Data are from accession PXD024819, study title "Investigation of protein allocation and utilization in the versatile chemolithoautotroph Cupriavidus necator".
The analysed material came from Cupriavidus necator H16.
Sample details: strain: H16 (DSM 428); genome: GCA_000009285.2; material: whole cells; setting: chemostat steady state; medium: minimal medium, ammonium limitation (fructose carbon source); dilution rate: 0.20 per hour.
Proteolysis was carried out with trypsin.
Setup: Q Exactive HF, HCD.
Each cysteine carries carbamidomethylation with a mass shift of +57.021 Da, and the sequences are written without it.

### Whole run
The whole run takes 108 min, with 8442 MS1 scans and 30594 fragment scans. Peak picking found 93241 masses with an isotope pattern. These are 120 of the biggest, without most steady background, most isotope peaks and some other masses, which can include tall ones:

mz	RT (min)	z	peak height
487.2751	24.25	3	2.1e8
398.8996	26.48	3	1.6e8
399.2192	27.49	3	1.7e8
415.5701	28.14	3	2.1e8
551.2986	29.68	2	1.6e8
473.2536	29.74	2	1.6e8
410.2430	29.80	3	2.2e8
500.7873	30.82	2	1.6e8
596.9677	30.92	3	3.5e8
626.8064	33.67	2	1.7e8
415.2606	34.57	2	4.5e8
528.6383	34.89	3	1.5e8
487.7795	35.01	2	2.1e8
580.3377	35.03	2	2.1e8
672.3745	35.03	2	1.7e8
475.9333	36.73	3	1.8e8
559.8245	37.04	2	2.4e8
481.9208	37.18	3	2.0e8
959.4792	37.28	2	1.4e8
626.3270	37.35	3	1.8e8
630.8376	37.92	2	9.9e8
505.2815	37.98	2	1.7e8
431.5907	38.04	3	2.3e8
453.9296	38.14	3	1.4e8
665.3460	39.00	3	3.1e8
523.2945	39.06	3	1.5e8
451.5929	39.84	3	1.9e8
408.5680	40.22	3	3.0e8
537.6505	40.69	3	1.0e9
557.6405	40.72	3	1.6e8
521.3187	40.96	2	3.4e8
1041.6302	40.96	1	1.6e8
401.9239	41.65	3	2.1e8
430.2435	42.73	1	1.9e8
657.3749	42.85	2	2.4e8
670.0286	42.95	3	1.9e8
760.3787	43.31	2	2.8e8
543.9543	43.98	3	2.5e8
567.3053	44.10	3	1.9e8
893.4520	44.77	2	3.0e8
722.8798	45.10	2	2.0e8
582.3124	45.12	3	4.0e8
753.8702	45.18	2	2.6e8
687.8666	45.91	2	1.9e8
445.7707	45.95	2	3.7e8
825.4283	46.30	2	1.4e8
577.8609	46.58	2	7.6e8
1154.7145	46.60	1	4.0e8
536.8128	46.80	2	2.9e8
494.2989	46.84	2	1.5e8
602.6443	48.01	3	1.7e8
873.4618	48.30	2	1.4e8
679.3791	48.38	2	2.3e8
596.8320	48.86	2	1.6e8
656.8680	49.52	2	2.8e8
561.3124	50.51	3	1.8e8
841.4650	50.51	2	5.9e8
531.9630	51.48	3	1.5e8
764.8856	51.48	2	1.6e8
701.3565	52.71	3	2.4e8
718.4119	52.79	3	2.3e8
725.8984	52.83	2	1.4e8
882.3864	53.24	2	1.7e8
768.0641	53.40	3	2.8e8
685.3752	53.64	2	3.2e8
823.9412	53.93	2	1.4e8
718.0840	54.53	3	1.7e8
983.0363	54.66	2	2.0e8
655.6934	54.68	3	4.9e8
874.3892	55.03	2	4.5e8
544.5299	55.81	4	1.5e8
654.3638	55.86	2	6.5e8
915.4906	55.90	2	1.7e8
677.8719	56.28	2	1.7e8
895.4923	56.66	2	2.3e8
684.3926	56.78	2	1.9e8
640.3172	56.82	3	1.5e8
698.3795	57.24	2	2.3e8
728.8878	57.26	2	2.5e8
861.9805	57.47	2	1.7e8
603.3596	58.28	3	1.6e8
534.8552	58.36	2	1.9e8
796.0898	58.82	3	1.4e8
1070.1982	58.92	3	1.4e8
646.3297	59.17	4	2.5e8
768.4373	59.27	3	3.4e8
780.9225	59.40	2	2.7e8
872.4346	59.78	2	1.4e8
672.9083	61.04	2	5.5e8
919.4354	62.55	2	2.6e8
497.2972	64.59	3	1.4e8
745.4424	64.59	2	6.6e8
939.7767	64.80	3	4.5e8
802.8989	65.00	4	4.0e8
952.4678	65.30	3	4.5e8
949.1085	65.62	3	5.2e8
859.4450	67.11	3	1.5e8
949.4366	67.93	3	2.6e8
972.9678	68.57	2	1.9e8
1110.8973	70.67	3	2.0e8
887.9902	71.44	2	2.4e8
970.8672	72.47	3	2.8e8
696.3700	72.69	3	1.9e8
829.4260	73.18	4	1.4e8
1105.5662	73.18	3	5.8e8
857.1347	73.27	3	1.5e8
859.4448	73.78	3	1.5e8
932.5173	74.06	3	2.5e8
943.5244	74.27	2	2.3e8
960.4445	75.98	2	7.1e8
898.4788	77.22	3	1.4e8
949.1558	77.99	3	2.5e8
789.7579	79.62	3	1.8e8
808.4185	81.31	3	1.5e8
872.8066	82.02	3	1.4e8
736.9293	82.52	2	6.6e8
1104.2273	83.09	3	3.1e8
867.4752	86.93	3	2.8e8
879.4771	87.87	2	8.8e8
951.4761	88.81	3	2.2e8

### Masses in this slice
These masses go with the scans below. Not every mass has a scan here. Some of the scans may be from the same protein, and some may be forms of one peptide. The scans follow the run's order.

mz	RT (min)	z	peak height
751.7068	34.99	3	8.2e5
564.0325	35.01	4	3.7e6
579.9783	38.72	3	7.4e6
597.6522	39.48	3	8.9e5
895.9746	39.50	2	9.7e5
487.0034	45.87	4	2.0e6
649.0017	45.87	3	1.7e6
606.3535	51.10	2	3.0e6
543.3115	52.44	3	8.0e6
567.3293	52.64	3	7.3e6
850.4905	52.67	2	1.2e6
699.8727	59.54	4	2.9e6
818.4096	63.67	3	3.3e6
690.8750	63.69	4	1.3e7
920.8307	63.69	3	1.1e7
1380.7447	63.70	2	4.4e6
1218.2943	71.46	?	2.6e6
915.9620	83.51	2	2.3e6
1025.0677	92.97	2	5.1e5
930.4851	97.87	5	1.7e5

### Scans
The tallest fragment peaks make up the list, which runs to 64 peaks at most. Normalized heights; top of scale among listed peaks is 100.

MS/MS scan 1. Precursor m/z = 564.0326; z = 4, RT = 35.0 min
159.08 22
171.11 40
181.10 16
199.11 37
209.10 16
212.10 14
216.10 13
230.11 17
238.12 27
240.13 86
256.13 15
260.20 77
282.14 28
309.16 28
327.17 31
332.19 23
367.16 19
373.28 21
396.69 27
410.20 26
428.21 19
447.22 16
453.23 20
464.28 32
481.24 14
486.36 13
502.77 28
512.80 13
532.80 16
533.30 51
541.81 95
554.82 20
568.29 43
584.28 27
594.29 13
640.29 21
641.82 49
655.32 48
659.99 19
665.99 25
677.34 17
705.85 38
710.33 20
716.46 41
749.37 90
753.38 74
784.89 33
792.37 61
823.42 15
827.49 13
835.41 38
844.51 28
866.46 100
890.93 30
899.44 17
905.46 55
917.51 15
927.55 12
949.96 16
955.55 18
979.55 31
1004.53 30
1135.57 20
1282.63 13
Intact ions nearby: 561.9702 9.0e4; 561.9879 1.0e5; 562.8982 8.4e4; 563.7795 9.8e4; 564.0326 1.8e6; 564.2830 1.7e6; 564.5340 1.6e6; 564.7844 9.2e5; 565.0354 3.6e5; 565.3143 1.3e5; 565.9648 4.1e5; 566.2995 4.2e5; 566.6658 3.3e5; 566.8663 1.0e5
Assignments: 332.19 = y3 | 447.22 = y4 | 584.28 = y5 | 655.32 = y6 | 792.37 = y7 | 396.69 = y7^2 | 905.46 = y8 | 453.23 = y8^2 | 1004.53 = y9 | 502.77 = y9^2 | 1135.57 = y10 | 568.29 = y10^2 | 1282.63 = y11 | 641.82 = y11^2 | 428.21 = y11^3 | 677.34 = y12^2 | 705.85 = y13^2 | 749.37 = y14^2 | 784.89 = y15^2 | 899.44 = y17^2 | 949.96 = y18^2 | 665.99 = y19^3 | 159.08 = b2 | 890.93 = y17-17^2 | 240.13 = b3-18 | 171.11 = internal-PT-28 | 181.10 = internal-PT-18 | 199.11 = internal-PT | 209.10 = internal-HA | 212.10 = internal-TQ-18 | 216.10 = internal-ASG | 230.11 = internal-TQ | 309.16 = internal-PTQ-18 | 327.17 = internal-PTQ
Proposed peptide: GTVPTQTASGAFMVLHAHDNAK (near certain)
Source protein: Copper chaperone PCu(A)C (H16_A0204, Q0KF65)

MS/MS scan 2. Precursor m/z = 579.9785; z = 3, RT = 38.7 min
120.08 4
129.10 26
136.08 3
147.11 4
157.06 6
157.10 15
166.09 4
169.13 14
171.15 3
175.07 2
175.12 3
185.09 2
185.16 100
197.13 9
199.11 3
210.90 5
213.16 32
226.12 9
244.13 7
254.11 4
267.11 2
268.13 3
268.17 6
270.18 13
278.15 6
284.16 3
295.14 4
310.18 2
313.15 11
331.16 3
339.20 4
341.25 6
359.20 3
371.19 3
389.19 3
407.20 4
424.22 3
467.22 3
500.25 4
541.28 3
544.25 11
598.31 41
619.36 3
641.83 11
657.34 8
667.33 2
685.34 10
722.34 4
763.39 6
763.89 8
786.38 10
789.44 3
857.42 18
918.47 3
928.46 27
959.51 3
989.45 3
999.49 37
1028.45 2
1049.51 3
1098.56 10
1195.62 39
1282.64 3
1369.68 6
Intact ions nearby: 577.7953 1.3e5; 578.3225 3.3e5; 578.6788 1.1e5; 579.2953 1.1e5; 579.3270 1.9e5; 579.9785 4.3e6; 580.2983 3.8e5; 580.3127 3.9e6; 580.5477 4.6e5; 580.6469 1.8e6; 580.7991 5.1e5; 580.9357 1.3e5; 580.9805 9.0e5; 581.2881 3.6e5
Assignments: 147.11 = y1 | 278.15 = y2 | 407.20 = y3 | 544.25 = y4 | 657.34 = y5 | 786.38 = y6 | 857.42 = y7 | 928.46 = y8 | 999.49 = y9 | 500.25 = y9^2 | 1098.56 = y10 | 1195.62 = y11 | 598.31 = y11^2 | 1282.64 = y12 | 641.83 = y12^2 | 1369.68 = y13 | 685.34 = y13^2 | 763.39 = y15^2 | 213.16 = b2 | 270.18 = b3 | 129.10 = y1-18 | 389.19 = y3-18 | 185.16 = a2 | 157.06 = internal-SS-18 | 157.10 = internal-VG | 169.13 = internal-PV-28 | 175.07 = internal-SS | 185.09 = internal-SP | 197.13 = internal-PV | 226.12 = internal-GVS-18 | 244.13 = internal-GVS | 267.11 = internal-HE | 268.17 = internal-PVA | 284.16 = internal-SPV | 331.16 = internal-GVSS | 339.20 = internal-PVAA | 371.19 = internal-VSSP | 763.89 = y15^2 M+1
Proposed peptide: LVGVSSPVAAAELHEMK (near certain)
Source protein: Copper chaperone PCu(A)C (H16_A0204, Q0KF65)

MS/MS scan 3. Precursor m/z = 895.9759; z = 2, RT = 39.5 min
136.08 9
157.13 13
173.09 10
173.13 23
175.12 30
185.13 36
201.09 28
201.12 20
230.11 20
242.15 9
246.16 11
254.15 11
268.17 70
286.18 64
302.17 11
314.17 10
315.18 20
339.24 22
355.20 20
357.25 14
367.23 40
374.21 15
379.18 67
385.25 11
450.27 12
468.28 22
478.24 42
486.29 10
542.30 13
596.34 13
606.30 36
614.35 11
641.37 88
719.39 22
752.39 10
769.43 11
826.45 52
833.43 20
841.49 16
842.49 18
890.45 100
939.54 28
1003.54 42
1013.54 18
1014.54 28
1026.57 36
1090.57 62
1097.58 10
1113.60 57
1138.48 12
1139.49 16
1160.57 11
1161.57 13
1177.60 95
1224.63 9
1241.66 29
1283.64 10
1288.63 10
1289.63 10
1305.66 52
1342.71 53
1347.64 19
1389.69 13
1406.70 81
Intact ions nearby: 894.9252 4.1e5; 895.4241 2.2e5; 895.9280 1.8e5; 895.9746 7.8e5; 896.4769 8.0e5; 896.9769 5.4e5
Assignments: 175.12 = y1 | 379.18 = y3 | 478.24 = y4 | 606.30 = y5 | 719.39 = y6 | 833.43 = y7 | 890.45 = y8 | 1003.54 = y9 | 1090.57 = y10 | 1177.60 = y11 | 1305.66 = y12 | 1406.70 = y13 | 185.13 = b2 | 286.18 = b3 | 385.25 = b4 | 486.29 = b5 | 614.35 = b6 | 315.18 = y3-64 | 542.30 = y5-64 | 769.43 = y7-64 | 826.45 = y8-64 | 939.54 = y9-64 | 1026.57 = y10-64 | 1113.60 = y11-64 | 1160.57 = y11-17 | 1241.66 = y12-64 | 1288.63 = y12-17 | 1342.71 = y13-64 | 268.17 = b3-18 | 367.23 = b4-18 | 468.28 = b5-18 | 596.34 = b6-18 | 157.13 = a2 | 357.25 = a4 | 173.09 = internal-AT | 173.13 = internal-TV-28 | 201.12 = internal-TV | 230.11 = internal-TQ | 242.15 = internal-LQ | 302.17 = internal-TVT | 1161.57 = y11-17 M+1 | 1289.63 = y12-17 M+1
Proposed peptide: IATVTQSSLGNLQVGM(ox)R (near certain)
Source protein: Glycine zipper 2TM domain-containing protein (H16_A0946, Q0KD30)

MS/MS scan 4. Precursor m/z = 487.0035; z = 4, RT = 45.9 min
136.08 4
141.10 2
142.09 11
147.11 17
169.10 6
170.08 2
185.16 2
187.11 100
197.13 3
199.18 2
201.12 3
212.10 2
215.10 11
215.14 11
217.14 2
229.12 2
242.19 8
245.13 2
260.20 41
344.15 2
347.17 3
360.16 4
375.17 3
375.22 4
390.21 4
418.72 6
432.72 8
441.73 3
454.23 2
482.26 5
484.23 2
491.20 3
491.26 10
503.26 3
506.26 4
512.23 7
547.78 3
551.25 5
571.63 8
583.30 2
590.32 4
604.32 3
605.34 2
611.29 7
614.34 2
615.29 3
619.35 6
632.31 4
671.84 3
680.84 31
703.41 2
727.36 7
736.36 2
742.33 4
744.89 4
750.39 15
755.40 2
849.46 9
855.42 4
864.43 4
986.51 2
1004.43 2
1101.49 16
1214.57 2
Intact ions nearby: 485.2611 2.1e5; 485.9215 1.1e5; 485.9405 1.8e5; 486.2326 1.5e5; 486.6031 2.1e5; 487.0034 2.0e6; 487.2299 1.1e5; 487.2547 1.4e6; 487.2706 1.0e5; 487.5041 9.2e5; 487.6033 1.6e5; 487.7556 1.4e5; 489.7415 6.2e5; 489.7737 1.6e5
Assignments: 147.11 = y1 | 260.20 = y2 | 375.22 = y3 | 506.26 = y4 | 619.35 = y5 | 750.39 = y6 | 849.46 = y7 | 986.51 = y8 | 632.31 = y11^2 | 680.84 = y12^2 | 454.23 = y12^3 | 744.89 = y13^2 | 215.10 = b2 | 344.15 = b3 | 242.19 = y2-18 | 671.84 = y12-18^2 | 187.11 = a2 | 201.12 = internal-VE-28 | 212.10 = internal-PGG | 217.14 = internal-ML-28 | 229.12 = internal-VE | 245.13 = internal-ML | 360.16 = internal-LMD | 375.17 = internal-PGGY | 491.20 = internal-MLMD | 512.23 = internal-PGGYH | 611.29 = internal-PGGYHV | 136.08 = immonium Y
Proposed peptide: DVELKPGGYHVMLMDLK (near certain)
Source protein: Copper chaperone PCu(A)C (H16_A0204, Q0KF65)

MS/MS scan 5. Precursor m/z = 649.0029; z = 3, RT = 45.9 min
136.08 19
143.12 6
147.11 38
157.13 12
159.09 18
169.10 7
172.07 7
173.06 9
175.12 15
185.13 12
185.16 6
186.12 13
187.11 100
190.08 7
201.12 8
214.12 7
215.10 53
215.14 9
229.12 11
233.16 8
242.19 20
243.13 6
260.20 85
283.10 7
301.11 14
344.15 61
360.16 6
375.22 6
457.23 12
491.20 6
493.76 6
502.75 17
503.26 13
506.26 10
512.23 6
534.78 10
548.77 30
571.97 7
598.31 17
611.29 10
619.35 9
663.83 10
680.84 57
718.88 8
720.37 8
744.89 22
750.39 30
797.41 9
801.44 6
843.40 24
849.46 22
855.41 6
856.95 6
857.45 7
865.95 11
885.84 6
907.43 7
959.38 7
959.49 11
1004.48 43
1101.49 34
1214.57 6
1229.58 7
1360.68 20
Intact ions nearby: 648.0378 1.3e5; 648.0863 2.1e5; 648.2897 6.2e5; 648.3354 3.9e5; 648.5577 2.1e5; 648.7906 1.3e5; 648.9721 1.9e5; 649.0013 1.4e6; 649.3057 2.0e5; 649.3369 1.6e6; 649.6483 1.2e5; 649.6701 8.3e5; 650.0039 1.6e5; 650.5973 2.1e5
Same neutral mass as scan 4, at another charge and at about the same time. Shared peaks include that scan's y2, y3, y4, y5, y6, y7, y12^2 and y13^2.
Assignments: 147.11 = y1 | 260.20 = y2 | 375.22 = y3 | 506.26 = y4 | 619.35 = y5 | 750.39 = y6 | 849.46 = y7 | 493.76 = y8^2 | 1360.68 = y12 | 680.84 = y12^2 | 744.89 = y13^2 | 865.95 = y15^2 | 215.10 = b2 | 344.15 = b3 | 457.23 = b4 | 959.49 = b9 | 548.77 = b10^2 | 598.31 = b11^2 | 663.83 = b12^2 | 720.37 = b13^2 | 843.40 = b15^2 | 242.19 = y2-18 | 856.95 = y15-18^2 | 857.45 = y15-17^2 | 187.11 = a2 | 201.12 = internal-VE-28 | 215.14 = internal-EL-28 | 229.12 = internal-VE | 243.13 = internal-EL | 360.16 = internal-LMD | 491.20 = internal-MLMD | 512.23 = internal-PGGYH | 611.29 = internal-PGGYHV | 136.08 = immonium Y
Proposed peptide: DVELKPGGYHVMLMDLK (near certain)
Source protein: Copper chaperone PCu(A)C (H16_A0204, Q0KF65)

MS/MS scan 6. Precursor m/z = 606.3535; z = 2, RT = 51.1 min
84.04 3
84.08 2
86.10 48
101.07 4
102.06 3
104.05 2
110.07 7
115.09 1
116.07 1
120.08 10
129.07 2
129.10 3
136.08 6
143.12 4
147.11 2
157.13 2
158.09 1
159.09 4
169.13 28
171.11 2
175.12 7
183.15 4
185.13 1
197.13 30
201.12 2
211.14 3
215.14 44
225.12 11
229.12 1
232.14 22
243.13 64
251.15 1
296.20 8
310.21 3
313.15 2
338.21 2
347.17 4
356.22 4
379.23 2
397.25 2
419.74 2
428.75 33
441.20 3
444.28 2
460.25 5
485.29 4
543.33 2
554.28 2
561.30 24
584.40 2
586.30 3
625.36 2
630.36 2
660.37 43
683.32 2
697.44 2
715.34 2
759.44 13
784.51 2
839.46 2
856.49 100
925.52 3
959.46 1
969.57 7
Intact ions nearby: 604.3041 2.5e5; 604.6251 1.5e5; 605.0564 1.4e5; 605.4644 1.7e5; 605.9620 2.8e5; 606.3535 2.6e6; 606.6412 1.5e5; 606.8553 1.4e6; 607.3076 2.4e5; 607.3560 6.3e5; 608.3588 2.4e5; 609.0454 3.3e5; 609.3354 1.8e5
Assignments: 175.12 = y1 | 232.14 = y2 | 347.17 = y3 | 460.25 = y4 | 561.30 = y5 | 660.37 = y6 | 759.44 = y7 | 856.49 = y8 | 428.75 = y8^2 | 969.57 = y9 | 485.29 = y9^2 | 243.13 = b2 | 356.22 = b3 | 158.09 = y1-17 | 839.46 = y8-17 | 419.74 = y8-18^2 | 225.12 = b2-18 | 338.21 = b3-18 | 102.06 = a1 | 215.14 = a2 | 169.13 = internal-PV-28 | 183.15 = internal-LP-28 | 197.13 = internal-PV | 201.12 = internal-VT | 211.14 = internal-LP | 229.12 = internal-ID | 296.20 = internal-PVV | 310.21 = internal-LPV | 397.25 = internal-PVVT | 625.36 = internal-PVVTID | 84.04 = immonium E-18 | 86.10 = immonium L/I
Proposed peptide: ELLPVVTIDGR (near certain)
Source protein: Aminotransferase class IV (Putative D-alanine transaminase) (dat, Q0K8R2)

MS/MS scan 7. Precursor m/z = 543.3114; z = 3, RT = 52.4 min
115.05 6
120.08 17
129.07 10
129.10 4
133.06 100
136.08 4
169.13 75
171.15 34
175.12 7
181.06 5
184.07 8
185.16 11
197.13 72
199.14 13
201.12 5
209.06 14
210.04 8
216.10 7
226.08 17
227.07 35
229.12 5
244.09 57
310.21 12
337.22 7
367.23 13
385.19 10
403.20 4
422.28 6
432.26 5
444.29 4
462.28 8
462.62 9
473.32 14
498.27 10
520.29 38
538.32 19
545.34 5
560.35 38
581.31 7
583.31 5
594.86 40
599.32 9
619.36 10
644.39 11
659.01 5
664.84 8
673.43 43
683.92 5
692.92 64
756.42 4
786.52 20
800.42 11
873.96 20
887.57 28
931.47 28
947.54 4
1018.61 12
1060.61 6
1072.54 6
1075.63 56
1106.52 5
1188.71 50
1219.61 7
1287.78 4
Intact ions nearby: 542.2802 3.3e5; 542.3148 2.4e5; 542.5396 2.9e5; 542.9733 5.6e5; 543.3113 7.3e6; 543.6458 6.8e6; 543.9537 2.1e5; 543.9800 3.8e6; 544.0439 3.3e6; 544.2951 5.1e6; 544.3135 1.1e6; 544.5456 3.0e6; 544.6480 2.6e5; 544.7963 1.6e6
Assignments: 473.32 = y4 | 560.35 = y5 | 673.43 = y6 | 337.22 = y6^2 | 786.52 = y7 | 887.57 = y8 | 444.29 = y8^2 | 1018.61 = y9 | 1075.63 = y10 | 538.32 = y10^2 | 1188.71 = y11 | 594.86 = y11^2 | 1287.78 = y12 | 644.39 = y12^2 | 692.92 = y13^2 | 462.28 = y13^3 | 244.09 = b2 | 129.10 = y1-18 | 683.92 = y13-18^2 | 226.08 = b2-18 | 227.07 = b2-17 | 216.10 = a2 | 169.13 = internal-PV-28 | 197.13 = internal-PV | 201.12 = internal-LS | 310.21 = internal-PVI | 367.23 = internal-PVIG | 403.20 = internal-IGMT | 498.27 = internal-PVIGM | 599.32 = internal-PVIGMT | 462.62 = y13^3 M+1
Proposed peptide: DQPVIGMTILSGLRK (near certain)
Source protein: DUF2147 domain-containing protein (H16_A3181, Q0K6W5)

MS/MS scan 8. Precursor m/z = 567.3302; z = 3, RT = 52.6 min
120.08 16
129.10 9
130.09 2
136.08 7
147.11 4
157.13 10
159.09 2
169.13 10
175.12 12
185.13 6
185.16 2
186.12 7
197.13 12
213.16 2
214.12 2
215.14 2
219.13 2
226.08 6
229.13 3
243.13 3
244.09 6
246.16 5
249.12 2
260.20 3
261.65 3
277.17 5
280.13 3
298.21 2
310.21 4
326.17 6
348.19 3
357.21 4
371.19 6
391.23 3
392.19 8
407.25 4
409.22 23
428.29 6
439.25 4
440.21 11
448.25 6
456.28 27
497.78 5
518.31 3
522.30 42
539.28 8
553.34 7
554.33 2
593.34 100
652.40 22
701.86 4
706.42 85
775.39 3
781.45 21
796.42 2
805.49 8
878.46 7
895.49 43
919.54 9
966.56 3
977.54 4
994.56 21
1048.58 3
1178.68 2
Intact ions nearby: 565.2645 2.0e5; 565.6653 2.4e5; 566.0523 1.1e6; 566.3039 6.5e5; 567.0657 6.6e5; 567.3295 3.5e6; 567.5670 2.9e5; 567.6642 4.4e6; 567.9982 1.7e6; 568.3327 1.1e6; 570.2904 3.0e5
Assignments: 175.12 = y1 | 246.16 = y2 | 409.22 = y3 | 522.30 = y4 | 261.65 = y4^2 | 593.34 = y5 | 706.42 = y6 | 805.49 = y7 | 919.54 = y8 | 1048.58 = y9 | 357.21 = b3 | 456.28 = b4 | 553.34 = b5 | 277.17 = b5^2 | 652.40 = b6 | 781.45 = b7 | 391.23 = b7^2 | 895.49 = b8 | 448.25 = b8^2 | 994.56 = b9 | 497.78 = b9^2 | 554.33 = b10^2 | 1178.68 = b11 | 229.13 = y2-17 | 392.19 = y3-17 | 439.25 = b4-17 | 878.46 = b8-17 | 428.29 = a4 | 966.56 = a9 | 157.13 = internal-LA-28 | 169.13 = internal-VP-28 | 185.13 = internal-LA | 185.16 = internal-VL-28 | 186.12 = internal-NV-28 | 197.13 = internal-VP | 213.16 = internal-VL | 214.12 = internal-NV | 226.08 = internal-EN-18 | 244.09 = internal-EN | 298.21 = internal-LAI | 326.17 = internal-PVE | 348.19 = internal-AIY | 440.21 = internal-PVEN | 539.28 = internal-PVENV | 136.08 = immonium Y
Proposed peptide: KIDVPVENVLAIYAR (near certain)
Source protein: ClpXP protease specificity-enhancing factor (sspB, Q0K6A9)

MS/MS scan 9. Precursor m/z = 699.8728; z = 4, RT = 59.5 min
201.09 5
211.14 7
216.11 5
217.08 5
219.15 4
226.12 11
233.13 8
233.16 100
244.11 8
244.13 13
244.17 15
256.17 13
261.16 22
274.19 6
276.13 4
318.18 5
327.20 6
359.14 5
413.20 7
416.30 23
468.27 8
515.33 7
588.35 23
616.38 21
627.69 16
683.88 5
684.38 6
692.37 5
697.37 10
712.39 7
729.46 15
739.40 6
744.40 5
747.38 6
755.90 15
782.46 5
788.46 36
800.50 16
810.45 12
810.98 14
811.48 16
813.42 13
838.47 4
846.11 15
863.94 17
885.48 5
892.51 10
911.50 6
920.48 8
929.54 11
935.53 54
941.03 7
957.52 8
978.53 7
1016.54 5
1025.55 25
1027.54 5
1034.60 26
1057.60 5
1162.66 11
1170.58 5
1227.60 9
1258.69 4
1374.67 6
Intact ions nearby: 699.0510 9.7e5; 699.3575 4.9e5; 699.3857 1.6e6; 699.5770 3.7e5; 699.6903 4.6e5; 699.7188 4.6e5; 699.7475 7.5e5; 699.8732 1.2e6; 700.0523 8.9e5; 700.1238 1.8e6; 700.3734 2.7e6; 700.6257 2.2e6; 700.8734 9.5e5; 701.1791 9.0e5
Assignments: 416.30 = y3 | 588.35 = y5 | 788.46 = y7 | 935.53 = y8 | 468.27 = y8^2 | 1034.60 = y9 | 1162.66 = y10 | 683.88 = y12^2 | 712.39 = y13^2 | 755.90 = y14^2 | 813.42 = y15^2 | 863.94 = y16^2 | 920.48 = y17^2 | 1025.55 = y19^2 | 846.11 = y23^3 | 261.16 = b2 | 318.18 = b3 | 747.38 = b6 | 957.52 = b8 | 1016.54 = y19-18^2 | 233.16 = a2 | 211.14 = internal-PI | 216.11 = internal-GW-28 | 217.08 = internal-TD | 244.11 = internal-GW | 244.13 = internal-DK | 276.13 = internal-FQ | 359.14 = internal-GWD | 684.38 = y12^2 M+1
Proposed peptide: FIGWDKPILTDSGGFQVFSLGDLRK (near certain)
Source protein: Queuine tRNA-ribosyltransferase (tgt, Q0K733)

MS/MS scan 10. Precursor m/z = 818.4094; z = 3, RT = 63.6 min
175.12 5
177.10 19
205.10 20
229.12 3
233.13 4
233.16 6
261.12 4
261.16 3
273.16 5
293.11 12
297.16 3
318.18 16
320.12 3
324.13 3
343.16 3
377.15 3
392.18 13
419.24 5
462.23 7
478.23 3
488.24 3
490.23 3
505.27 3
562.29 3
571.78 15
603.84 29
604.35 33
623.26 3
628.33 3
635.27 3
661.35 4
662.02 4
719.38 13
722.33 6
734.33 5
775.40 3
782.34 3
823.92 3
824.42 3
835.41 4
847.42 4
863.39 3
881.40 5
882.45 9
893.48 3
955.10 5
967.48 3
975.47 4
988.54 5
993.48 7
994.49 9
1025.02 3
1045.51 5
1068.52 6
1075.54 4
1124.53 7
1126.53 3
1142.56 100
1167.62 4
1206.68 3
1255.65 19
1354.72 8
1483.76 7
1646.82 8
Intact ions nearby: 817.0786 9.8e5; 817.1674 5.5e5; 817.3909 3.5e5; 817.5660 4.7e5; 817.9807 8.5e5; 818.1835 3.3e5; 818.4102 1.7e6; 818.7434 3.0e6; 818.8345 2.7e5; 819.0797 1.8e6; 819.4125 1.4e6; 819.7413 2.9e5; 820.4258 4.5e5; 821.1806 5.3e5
Assignments: 175.12 = y1 | 419.24 = y3 | 604.35 = y5 | 719.38 = y6 | 882.45 = y7 | 1045.51 = y8 | 1142.56 = y9 | 571.78 = y9^2 | 1255.65 = y10 | 628.33 = y10^2 | 1354.72 = y11 | 1483.76 = y12 | 1646.82 = y13 | 823.92 = y13^2 | 1068.52 = y18^2 | 205.10 = b2 | 318.18 = b3 | 177.10 = a2 | 229.12 = internal-EV | 233.13 = internal-PY-28 | 233.16 = internal-FI-28 | 261.12 = internal-PY | 261.16 = internal-FI | 293.11 = internal-YE | 320.12 = internal-FGD | 343.16 = internal-GDGI | 377.15 = internal-FGDG | 392.18 = internal-YEV | 505.27 = internal-IYEV | 824.42 = y13^2 M+1
Proposed peptide: GFIFGDGIYEVIPYYN(deam)GKPFR (near certain)
Source protein: Aminotransferase class IV (Putative D-alanine transaminase) (dat, Q0K8R2)

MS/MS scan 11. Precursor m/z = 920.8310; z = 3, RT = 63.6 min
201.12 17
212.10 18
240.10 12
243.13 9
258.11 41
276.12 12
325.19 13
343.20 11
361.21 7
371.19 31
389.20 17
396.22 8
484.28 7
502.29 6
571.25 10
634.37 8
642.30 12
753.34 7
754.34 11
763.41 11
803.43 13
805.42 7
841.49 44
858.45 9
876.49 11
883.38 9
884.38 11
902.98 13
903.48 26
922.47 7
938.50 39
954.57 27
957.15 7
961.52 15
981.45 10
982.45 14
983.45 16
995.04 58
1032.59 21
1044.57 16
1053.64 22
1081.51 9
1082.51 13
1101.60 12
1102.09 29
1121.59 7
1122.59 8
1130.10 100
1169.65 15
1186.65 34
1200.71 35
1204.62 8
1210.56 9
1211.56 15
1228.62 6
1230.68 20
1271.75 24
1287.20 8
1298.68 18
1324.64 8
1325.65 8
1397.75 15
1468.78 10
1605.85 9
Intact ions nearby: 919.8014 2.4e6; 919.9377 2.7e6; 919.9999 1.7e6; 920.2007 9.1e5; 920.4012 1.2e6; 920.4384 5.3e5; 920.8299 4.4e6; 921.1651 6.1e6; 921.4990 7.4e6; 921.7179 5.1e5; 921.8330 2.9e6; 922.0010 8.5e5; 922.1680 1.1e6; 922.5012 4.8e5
Assignments: 634.37 = y5 | 763.41 = y6 | 876.49 = y7 | 1032.59 = y9 | 1169.65 = y10 | 1298.68 = y11 | 1397.75 = y12 | 1468.78 = y13 | 1605.85 = y14 | 803.43 = y14^2 | 902.98 = y16^2 | 938.50 = y17^2 | 995.04 = y18^2 | 1044.57 = y19^2 | 1101.60 = y20^2 | 1130.10 = y21^2 | 1186.65 = y22^2 | 276.12 = b3 | 389.20 = b4 | 502.29 = b5 | 858.45 = y15-18^2 | 1121.59 = y21-17^2 | 258.11 = b3-18 | 371.19 = b4-18 | 484.28 = b5-18 | 361.21 = a4 | 201.12 = internal-SL | 243.13 = internal-IE | 903.48 = y16^2 M+1 | 1102.09 = y20^2 M+1
Proposed peptide: STSLLGNVLAAQHAVEHGVIEAIQFR (near certain)
Source protein: Aminotransferase class IV (Putative D-alanine transaminase) (dat, Q0K8R2)

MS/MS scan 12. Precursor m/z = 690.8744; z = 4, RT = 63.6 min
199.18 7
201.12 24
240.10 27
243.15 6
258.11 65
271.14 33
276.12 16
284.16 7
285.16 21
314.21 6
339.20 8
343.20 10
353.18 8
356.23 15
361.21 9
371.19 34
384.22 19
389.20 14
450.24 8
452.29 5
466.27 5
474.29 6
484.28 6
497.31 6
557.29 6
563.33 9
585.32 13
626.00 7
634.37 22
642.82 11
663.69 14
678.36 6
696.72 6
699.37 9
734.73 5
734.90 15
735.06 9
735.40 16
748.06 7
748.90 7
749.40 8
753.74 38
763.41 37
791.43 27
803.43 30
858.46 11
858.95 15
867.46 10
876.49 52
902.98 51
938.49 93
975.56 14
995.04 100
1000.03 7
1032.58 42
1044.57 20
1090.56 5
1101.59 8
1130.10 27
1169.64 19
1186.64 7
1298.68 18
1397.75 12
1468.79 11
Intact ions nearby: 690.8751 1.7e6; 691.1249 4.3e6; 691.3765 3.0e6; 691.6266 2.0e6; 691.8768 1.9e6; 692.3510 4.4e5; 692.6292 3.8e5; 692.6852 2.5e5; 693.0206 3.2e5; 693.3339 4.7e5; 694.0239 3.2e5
The same neutral mass as scan 11, at another charge and at about the same time. The peaks in common include scan 11's y14^2, y16^2, y17^2, y18^2, y19^2, y20^2, y21^2 and y22^2.
Assignments: 450.24 = y3 | 563.33 = y4 | 634.37 = y5 | 763.41 = y6 | 876.49 = y7 | 975.56 = y8 | 1032.58 = y9 | 1169.64 = y10 | 585.32 = y10^2 | 1298.68 = y11 | 1397.75 = y12 | 1468.79 = y13 | 734.90 = y13^2 | 803.43 = y14^2 | 867.46 = y15^2 | 902.98 = y16^2 | 938.49 = y17^2 | 626.00 = y17^3 | 995.04 = y18^2 | 663.69 = y18^3 | 1044.57 = y19^2 | 696.72 = y19^3 | 1101.59 = y20^2 | 734.73 = y20^3 | 1130.10 = y21^2 | 753.74 = y21^3 | 1186.64 = y22^2 | 791.43 = y22^3 | 276.12 = b3 | 389.20 = b4 | 858.95 = y15-17^2 | 258.11 = b3-18 | 371.19 = b4-18 | 484.28 = b5-18 | 361.21 = a4 | 201.12 = internal-SL | 271.14 = internal-GNV | 285.16 = internal-LGN | 314.21 = internal-SLL | 384.22 = internal-LGNV | 735.06 = y20^3 M+1 | 735.40 = y20^3 M+2
Proposed peptide: STSLLGNVLAAQHAVEHGVIEAIQFR (near certain)
Source protein: Aminotransferase class IV (Putative D-alanine transaminase) (dat, Q0K8R2)

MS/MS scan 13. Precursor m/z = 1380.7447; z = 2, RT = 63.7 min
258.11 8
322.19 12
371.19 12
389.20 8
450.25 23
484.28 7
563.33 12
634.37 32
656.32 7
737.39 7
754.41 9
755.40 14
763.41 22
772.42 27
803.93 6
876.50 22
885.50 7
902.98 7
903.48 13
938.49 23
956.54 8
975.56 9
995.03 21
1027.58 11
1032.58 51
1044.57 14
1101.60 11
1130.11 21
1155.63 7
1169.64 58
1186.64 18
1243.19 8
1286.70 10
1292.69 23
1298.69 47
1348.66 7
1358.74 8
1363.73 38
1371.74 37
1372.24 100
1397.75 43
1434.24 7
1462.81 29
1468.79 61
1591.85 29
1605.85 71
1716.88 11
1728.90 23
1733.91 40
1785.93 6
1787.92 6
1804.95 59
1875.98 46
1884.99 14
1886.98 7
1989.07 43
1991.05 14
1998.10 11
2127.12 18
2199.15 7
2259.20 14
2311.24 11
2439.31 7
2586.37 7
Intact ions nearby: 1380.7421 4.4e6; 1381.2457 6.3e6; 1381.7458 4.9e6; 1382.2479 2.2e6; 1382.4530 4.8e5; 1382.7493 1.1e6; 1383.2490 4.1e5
Same neutral mass as scan 11, at another charge and at about the same time. Recurring here: scan 11's y14, y16^2, y17^2, y18^2, y19^2, y20^2, y21^2 and y22^2.
Assignments: 322.19 = y2 | 450.25 = y3 | 563.33 = y4 | 634.37 = y5 | 763.41 = y6 | 876.50 = y7 | 975.56 = y8 | 1032.58 = y9 | 1169.64 = y10 | 1298.69 = y11 | 1397.75 = y12 | 1468.79 = y13 | 1605.85 = y14 | 1733.91 = y15 | 1804.95 = y16 | 902.98 = y16^2 | 1875.98 = y17 | 938.49 = y17^2 | 1989.07 = y18 | 995.03 = y18^2 | 1044.57 = y19^2 | 1101.60 = y20^2 | 2259.20 = y21 | 1130.11 = y21^2 | 1186.64 = y22^2 | 1243.19 = y23^2 | 1286.70 = y24^2 | 389.20 = b4 | 772.42 = b8 | 885.50 = b9 | 956.54 = b10 | 1027.58 = b11 | 1155.63 = b12 | 1292.69 = b13 | 1363.73 = b14 | 1462.81 = b15 | 1591.85 = b16 | 1728.90 = b17 | 1785.93 = b18 | 1884.99 = b19 | 2127.12 = b21 | 2311.24 = b23 | 2439.31 = b24 | 2586.37 = b25 | 1716.88 = y15-17 | 1787.92 = y16-17 | 258.11 = b3-18 | 371.19 = b4-18 | 484.28 = b5-18 | 656.32 = b7-17 | 754.41 = b8-18 | 755.40 = b8-17 | 1371.74 = prec-18^2 | 1372.24 = prec-17^2 | 903.48 = y16^2 M+1
Proposed peptide: STSLLGNVLAAQHAVEHGVIEAIQFR (near certain)
Source protein: Aminotransferase class IV (Putative D-alanine transaminase) (dat, Q0K8R2)

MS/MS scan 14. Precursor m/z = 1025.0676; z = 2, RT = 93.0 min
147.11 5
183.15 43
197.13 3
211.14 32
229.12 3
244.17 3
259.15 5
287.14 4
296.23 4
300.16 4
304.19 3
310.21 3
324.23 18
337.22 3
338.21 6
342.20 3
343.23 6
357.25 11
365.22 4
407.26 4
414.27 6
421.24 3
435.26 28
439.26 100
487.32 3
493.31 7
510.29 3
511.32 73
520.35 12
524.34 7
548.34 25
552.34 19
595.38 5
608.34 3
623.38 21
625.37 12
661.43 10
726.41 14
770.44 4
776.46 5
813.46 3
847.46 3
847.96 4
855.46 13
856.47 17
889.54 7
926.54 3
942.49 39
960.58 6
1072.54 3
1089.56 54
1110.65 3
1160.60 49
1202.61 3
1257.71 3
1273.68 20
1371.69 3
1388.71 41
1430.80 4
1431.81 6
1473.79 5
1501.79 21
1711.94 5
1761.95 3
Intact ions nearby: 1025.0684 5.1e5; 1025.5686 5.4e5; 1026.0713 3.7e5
Assignments: 147.11 = y1 | 357.25 = y3 | 414.27 = y4 | 511.32 = y5 | 625.37 = y6 | 726.41 = y7 | 855.46 = y8 | 942.49 = y9 | 1089.56 = y10 | 1160.60 = y11 | 1273.68 = y12 | 1388.71 = y13 | 1501.79 = y14 | 1711.94 = y16 | 856.47 = y16^2 | 338.21 = b3 | 435.26 = b4 | 548.34 = b5 | 661.43 = b6 | 776.46 = b7 | 889.54 = b8 | 960.58 = b9 | 608.34 = y6-17 | 1072.54 = y10-17 | 1371.69 = y13-17 | 847.46 = y16-18^2 | 847.96 = y16-17^2 | 197.13 = a2 | 310.21 = a3 | 407.26 = a4 | 520.35 = a5 | 183.15 = internal-IP-28 | 211.14 = internal-IP | 229.12 = internal-LD | 300.16 = internal-DLA | 324.23 = internal-LIP | 342.20 = internal-LLD | 365.22 = internal-PGPL | 439.26 = internal-PLLD | 552.34 = internal-PLLDL | 623.38 = internal-PLLDLA
Proposed peptide: (pyro)-QLIPLLDLAFSETNPGPLK (near certain)
Source protein: 4-hydroxy-tetrahydrodipicolinate synthase (dapA4, Q0K061)

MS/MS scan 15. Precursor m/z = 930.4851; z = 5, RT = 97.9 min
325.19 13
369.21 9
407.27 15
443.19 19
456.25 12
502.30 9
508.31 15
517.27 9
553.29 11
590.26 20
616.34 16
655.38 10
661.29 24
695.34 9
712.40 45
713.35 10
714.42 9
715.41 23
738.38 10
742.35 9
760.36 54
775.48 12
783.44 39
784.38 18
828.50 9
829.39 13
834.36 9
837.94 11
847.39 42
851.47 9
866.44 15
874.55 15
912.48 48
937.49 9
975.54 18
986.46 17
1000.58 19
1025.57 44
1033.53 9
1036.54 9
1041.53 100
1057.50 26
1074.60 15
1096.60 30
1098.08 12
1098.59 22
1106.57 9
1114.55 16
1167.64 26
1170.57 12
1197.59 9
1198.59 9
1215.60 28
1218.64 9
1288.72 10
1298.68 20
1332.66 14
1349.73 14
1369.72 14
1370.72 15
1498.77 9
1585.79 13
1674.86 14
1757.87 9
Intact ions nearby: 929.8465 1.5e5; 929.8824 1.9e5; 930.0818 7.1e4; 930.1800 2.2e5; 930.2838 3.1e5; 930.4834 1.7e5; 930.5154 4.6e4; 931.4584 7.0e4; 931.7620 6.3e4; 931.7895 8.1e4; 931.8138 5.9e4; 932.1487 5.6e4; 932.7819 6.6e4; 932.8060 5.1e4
Assignments: nothing assigned
Proposed peptide: not identified

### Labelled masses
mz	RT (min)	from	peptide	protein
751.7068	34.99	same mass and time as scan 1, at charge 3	GTVPTQTASGAFMVLHAHDNAK	Copper chaperone PCu(A)C (Q0KF65)
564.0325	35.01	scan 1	GTVPTQTASGAFMVLHAHDNAK	Copper chaperone PCu(A)C (Q0KF65)
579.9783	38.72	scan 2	LVGVSSPVAAAELHEMK	Copper chaperone PCu(A)C (Q0KF65)
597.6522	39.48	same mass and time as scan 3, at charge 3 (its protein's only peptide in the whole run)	IATVTQSSLGNLQVGM(ox)R	Glycine zipper 2TM domain-containing protein (Q0KD30) (rests on one peptide)
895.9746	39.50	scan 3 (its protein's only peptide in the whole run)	IATVTQSSLGNLQVGM(ox)R	Glycine zipper 2TM domain-containing protein (Q0KD30) (rests on one peptide)
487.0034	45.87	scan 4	DVELKPGGYHVMLMDLK	Copper chaperone PCu(A)C (Q0KF65)
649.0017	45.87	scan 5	DVELKPGGYHVMLMDLK	Copper chaperone PCu(A)C (Q0KF65)
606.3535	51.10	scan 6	ELLPVVTIDGR	dat
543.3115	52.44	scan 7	DQPVIGMTILSGLRK	DUF2147 domain-containing protein (Q0K6W5)
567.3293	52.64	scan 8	KIDVPVENVLAIYAR	sspB
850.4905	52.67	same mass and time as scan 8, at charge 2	KIDVPVENVLAIYAR	sspB
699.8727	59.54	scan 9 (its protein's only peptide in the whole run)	FIGWDKPILTDSGGFQVFSLGDLRK	tgt (rests on one peptide)
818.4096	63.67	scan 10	GFIFGDGIYEVIPYYN(deam)GKPFR	dat
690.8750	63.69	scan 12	STSLLGNVLAAQHAVEHGVIEAIQFR	dat
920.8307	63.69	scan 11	STSLLGNVLAAQHAVEHGVIEAIQFR	dat
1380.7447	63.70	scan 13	STSLLGNVLAAQHAVEHGVIEAIQFR	dat
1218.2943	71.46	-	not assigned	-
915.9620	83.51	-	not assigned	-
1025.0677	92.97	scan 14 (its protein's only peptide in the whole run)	(pyro)-QLIPLLDLAFSETNPGPLK	dapA4 (rests on one peptide)
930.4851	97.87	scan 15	not assigned	-

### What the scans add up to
- Scans 1, 2, 4 and 5: 3 peptides of Copper chaperone PCu(A)C (H16_A0204, Q0KF65). These scans cover residues 38-76 and 97-113 of its 162 residues.
- Scans 6, 10, 11, 12 and 13: 3 peptides of Aminotransferase class IV (Putative D-alanine transaminase) (dat, Q0K8R2). These scans cover residues 26-46, 149-174 and 247-257 of its 282 residues.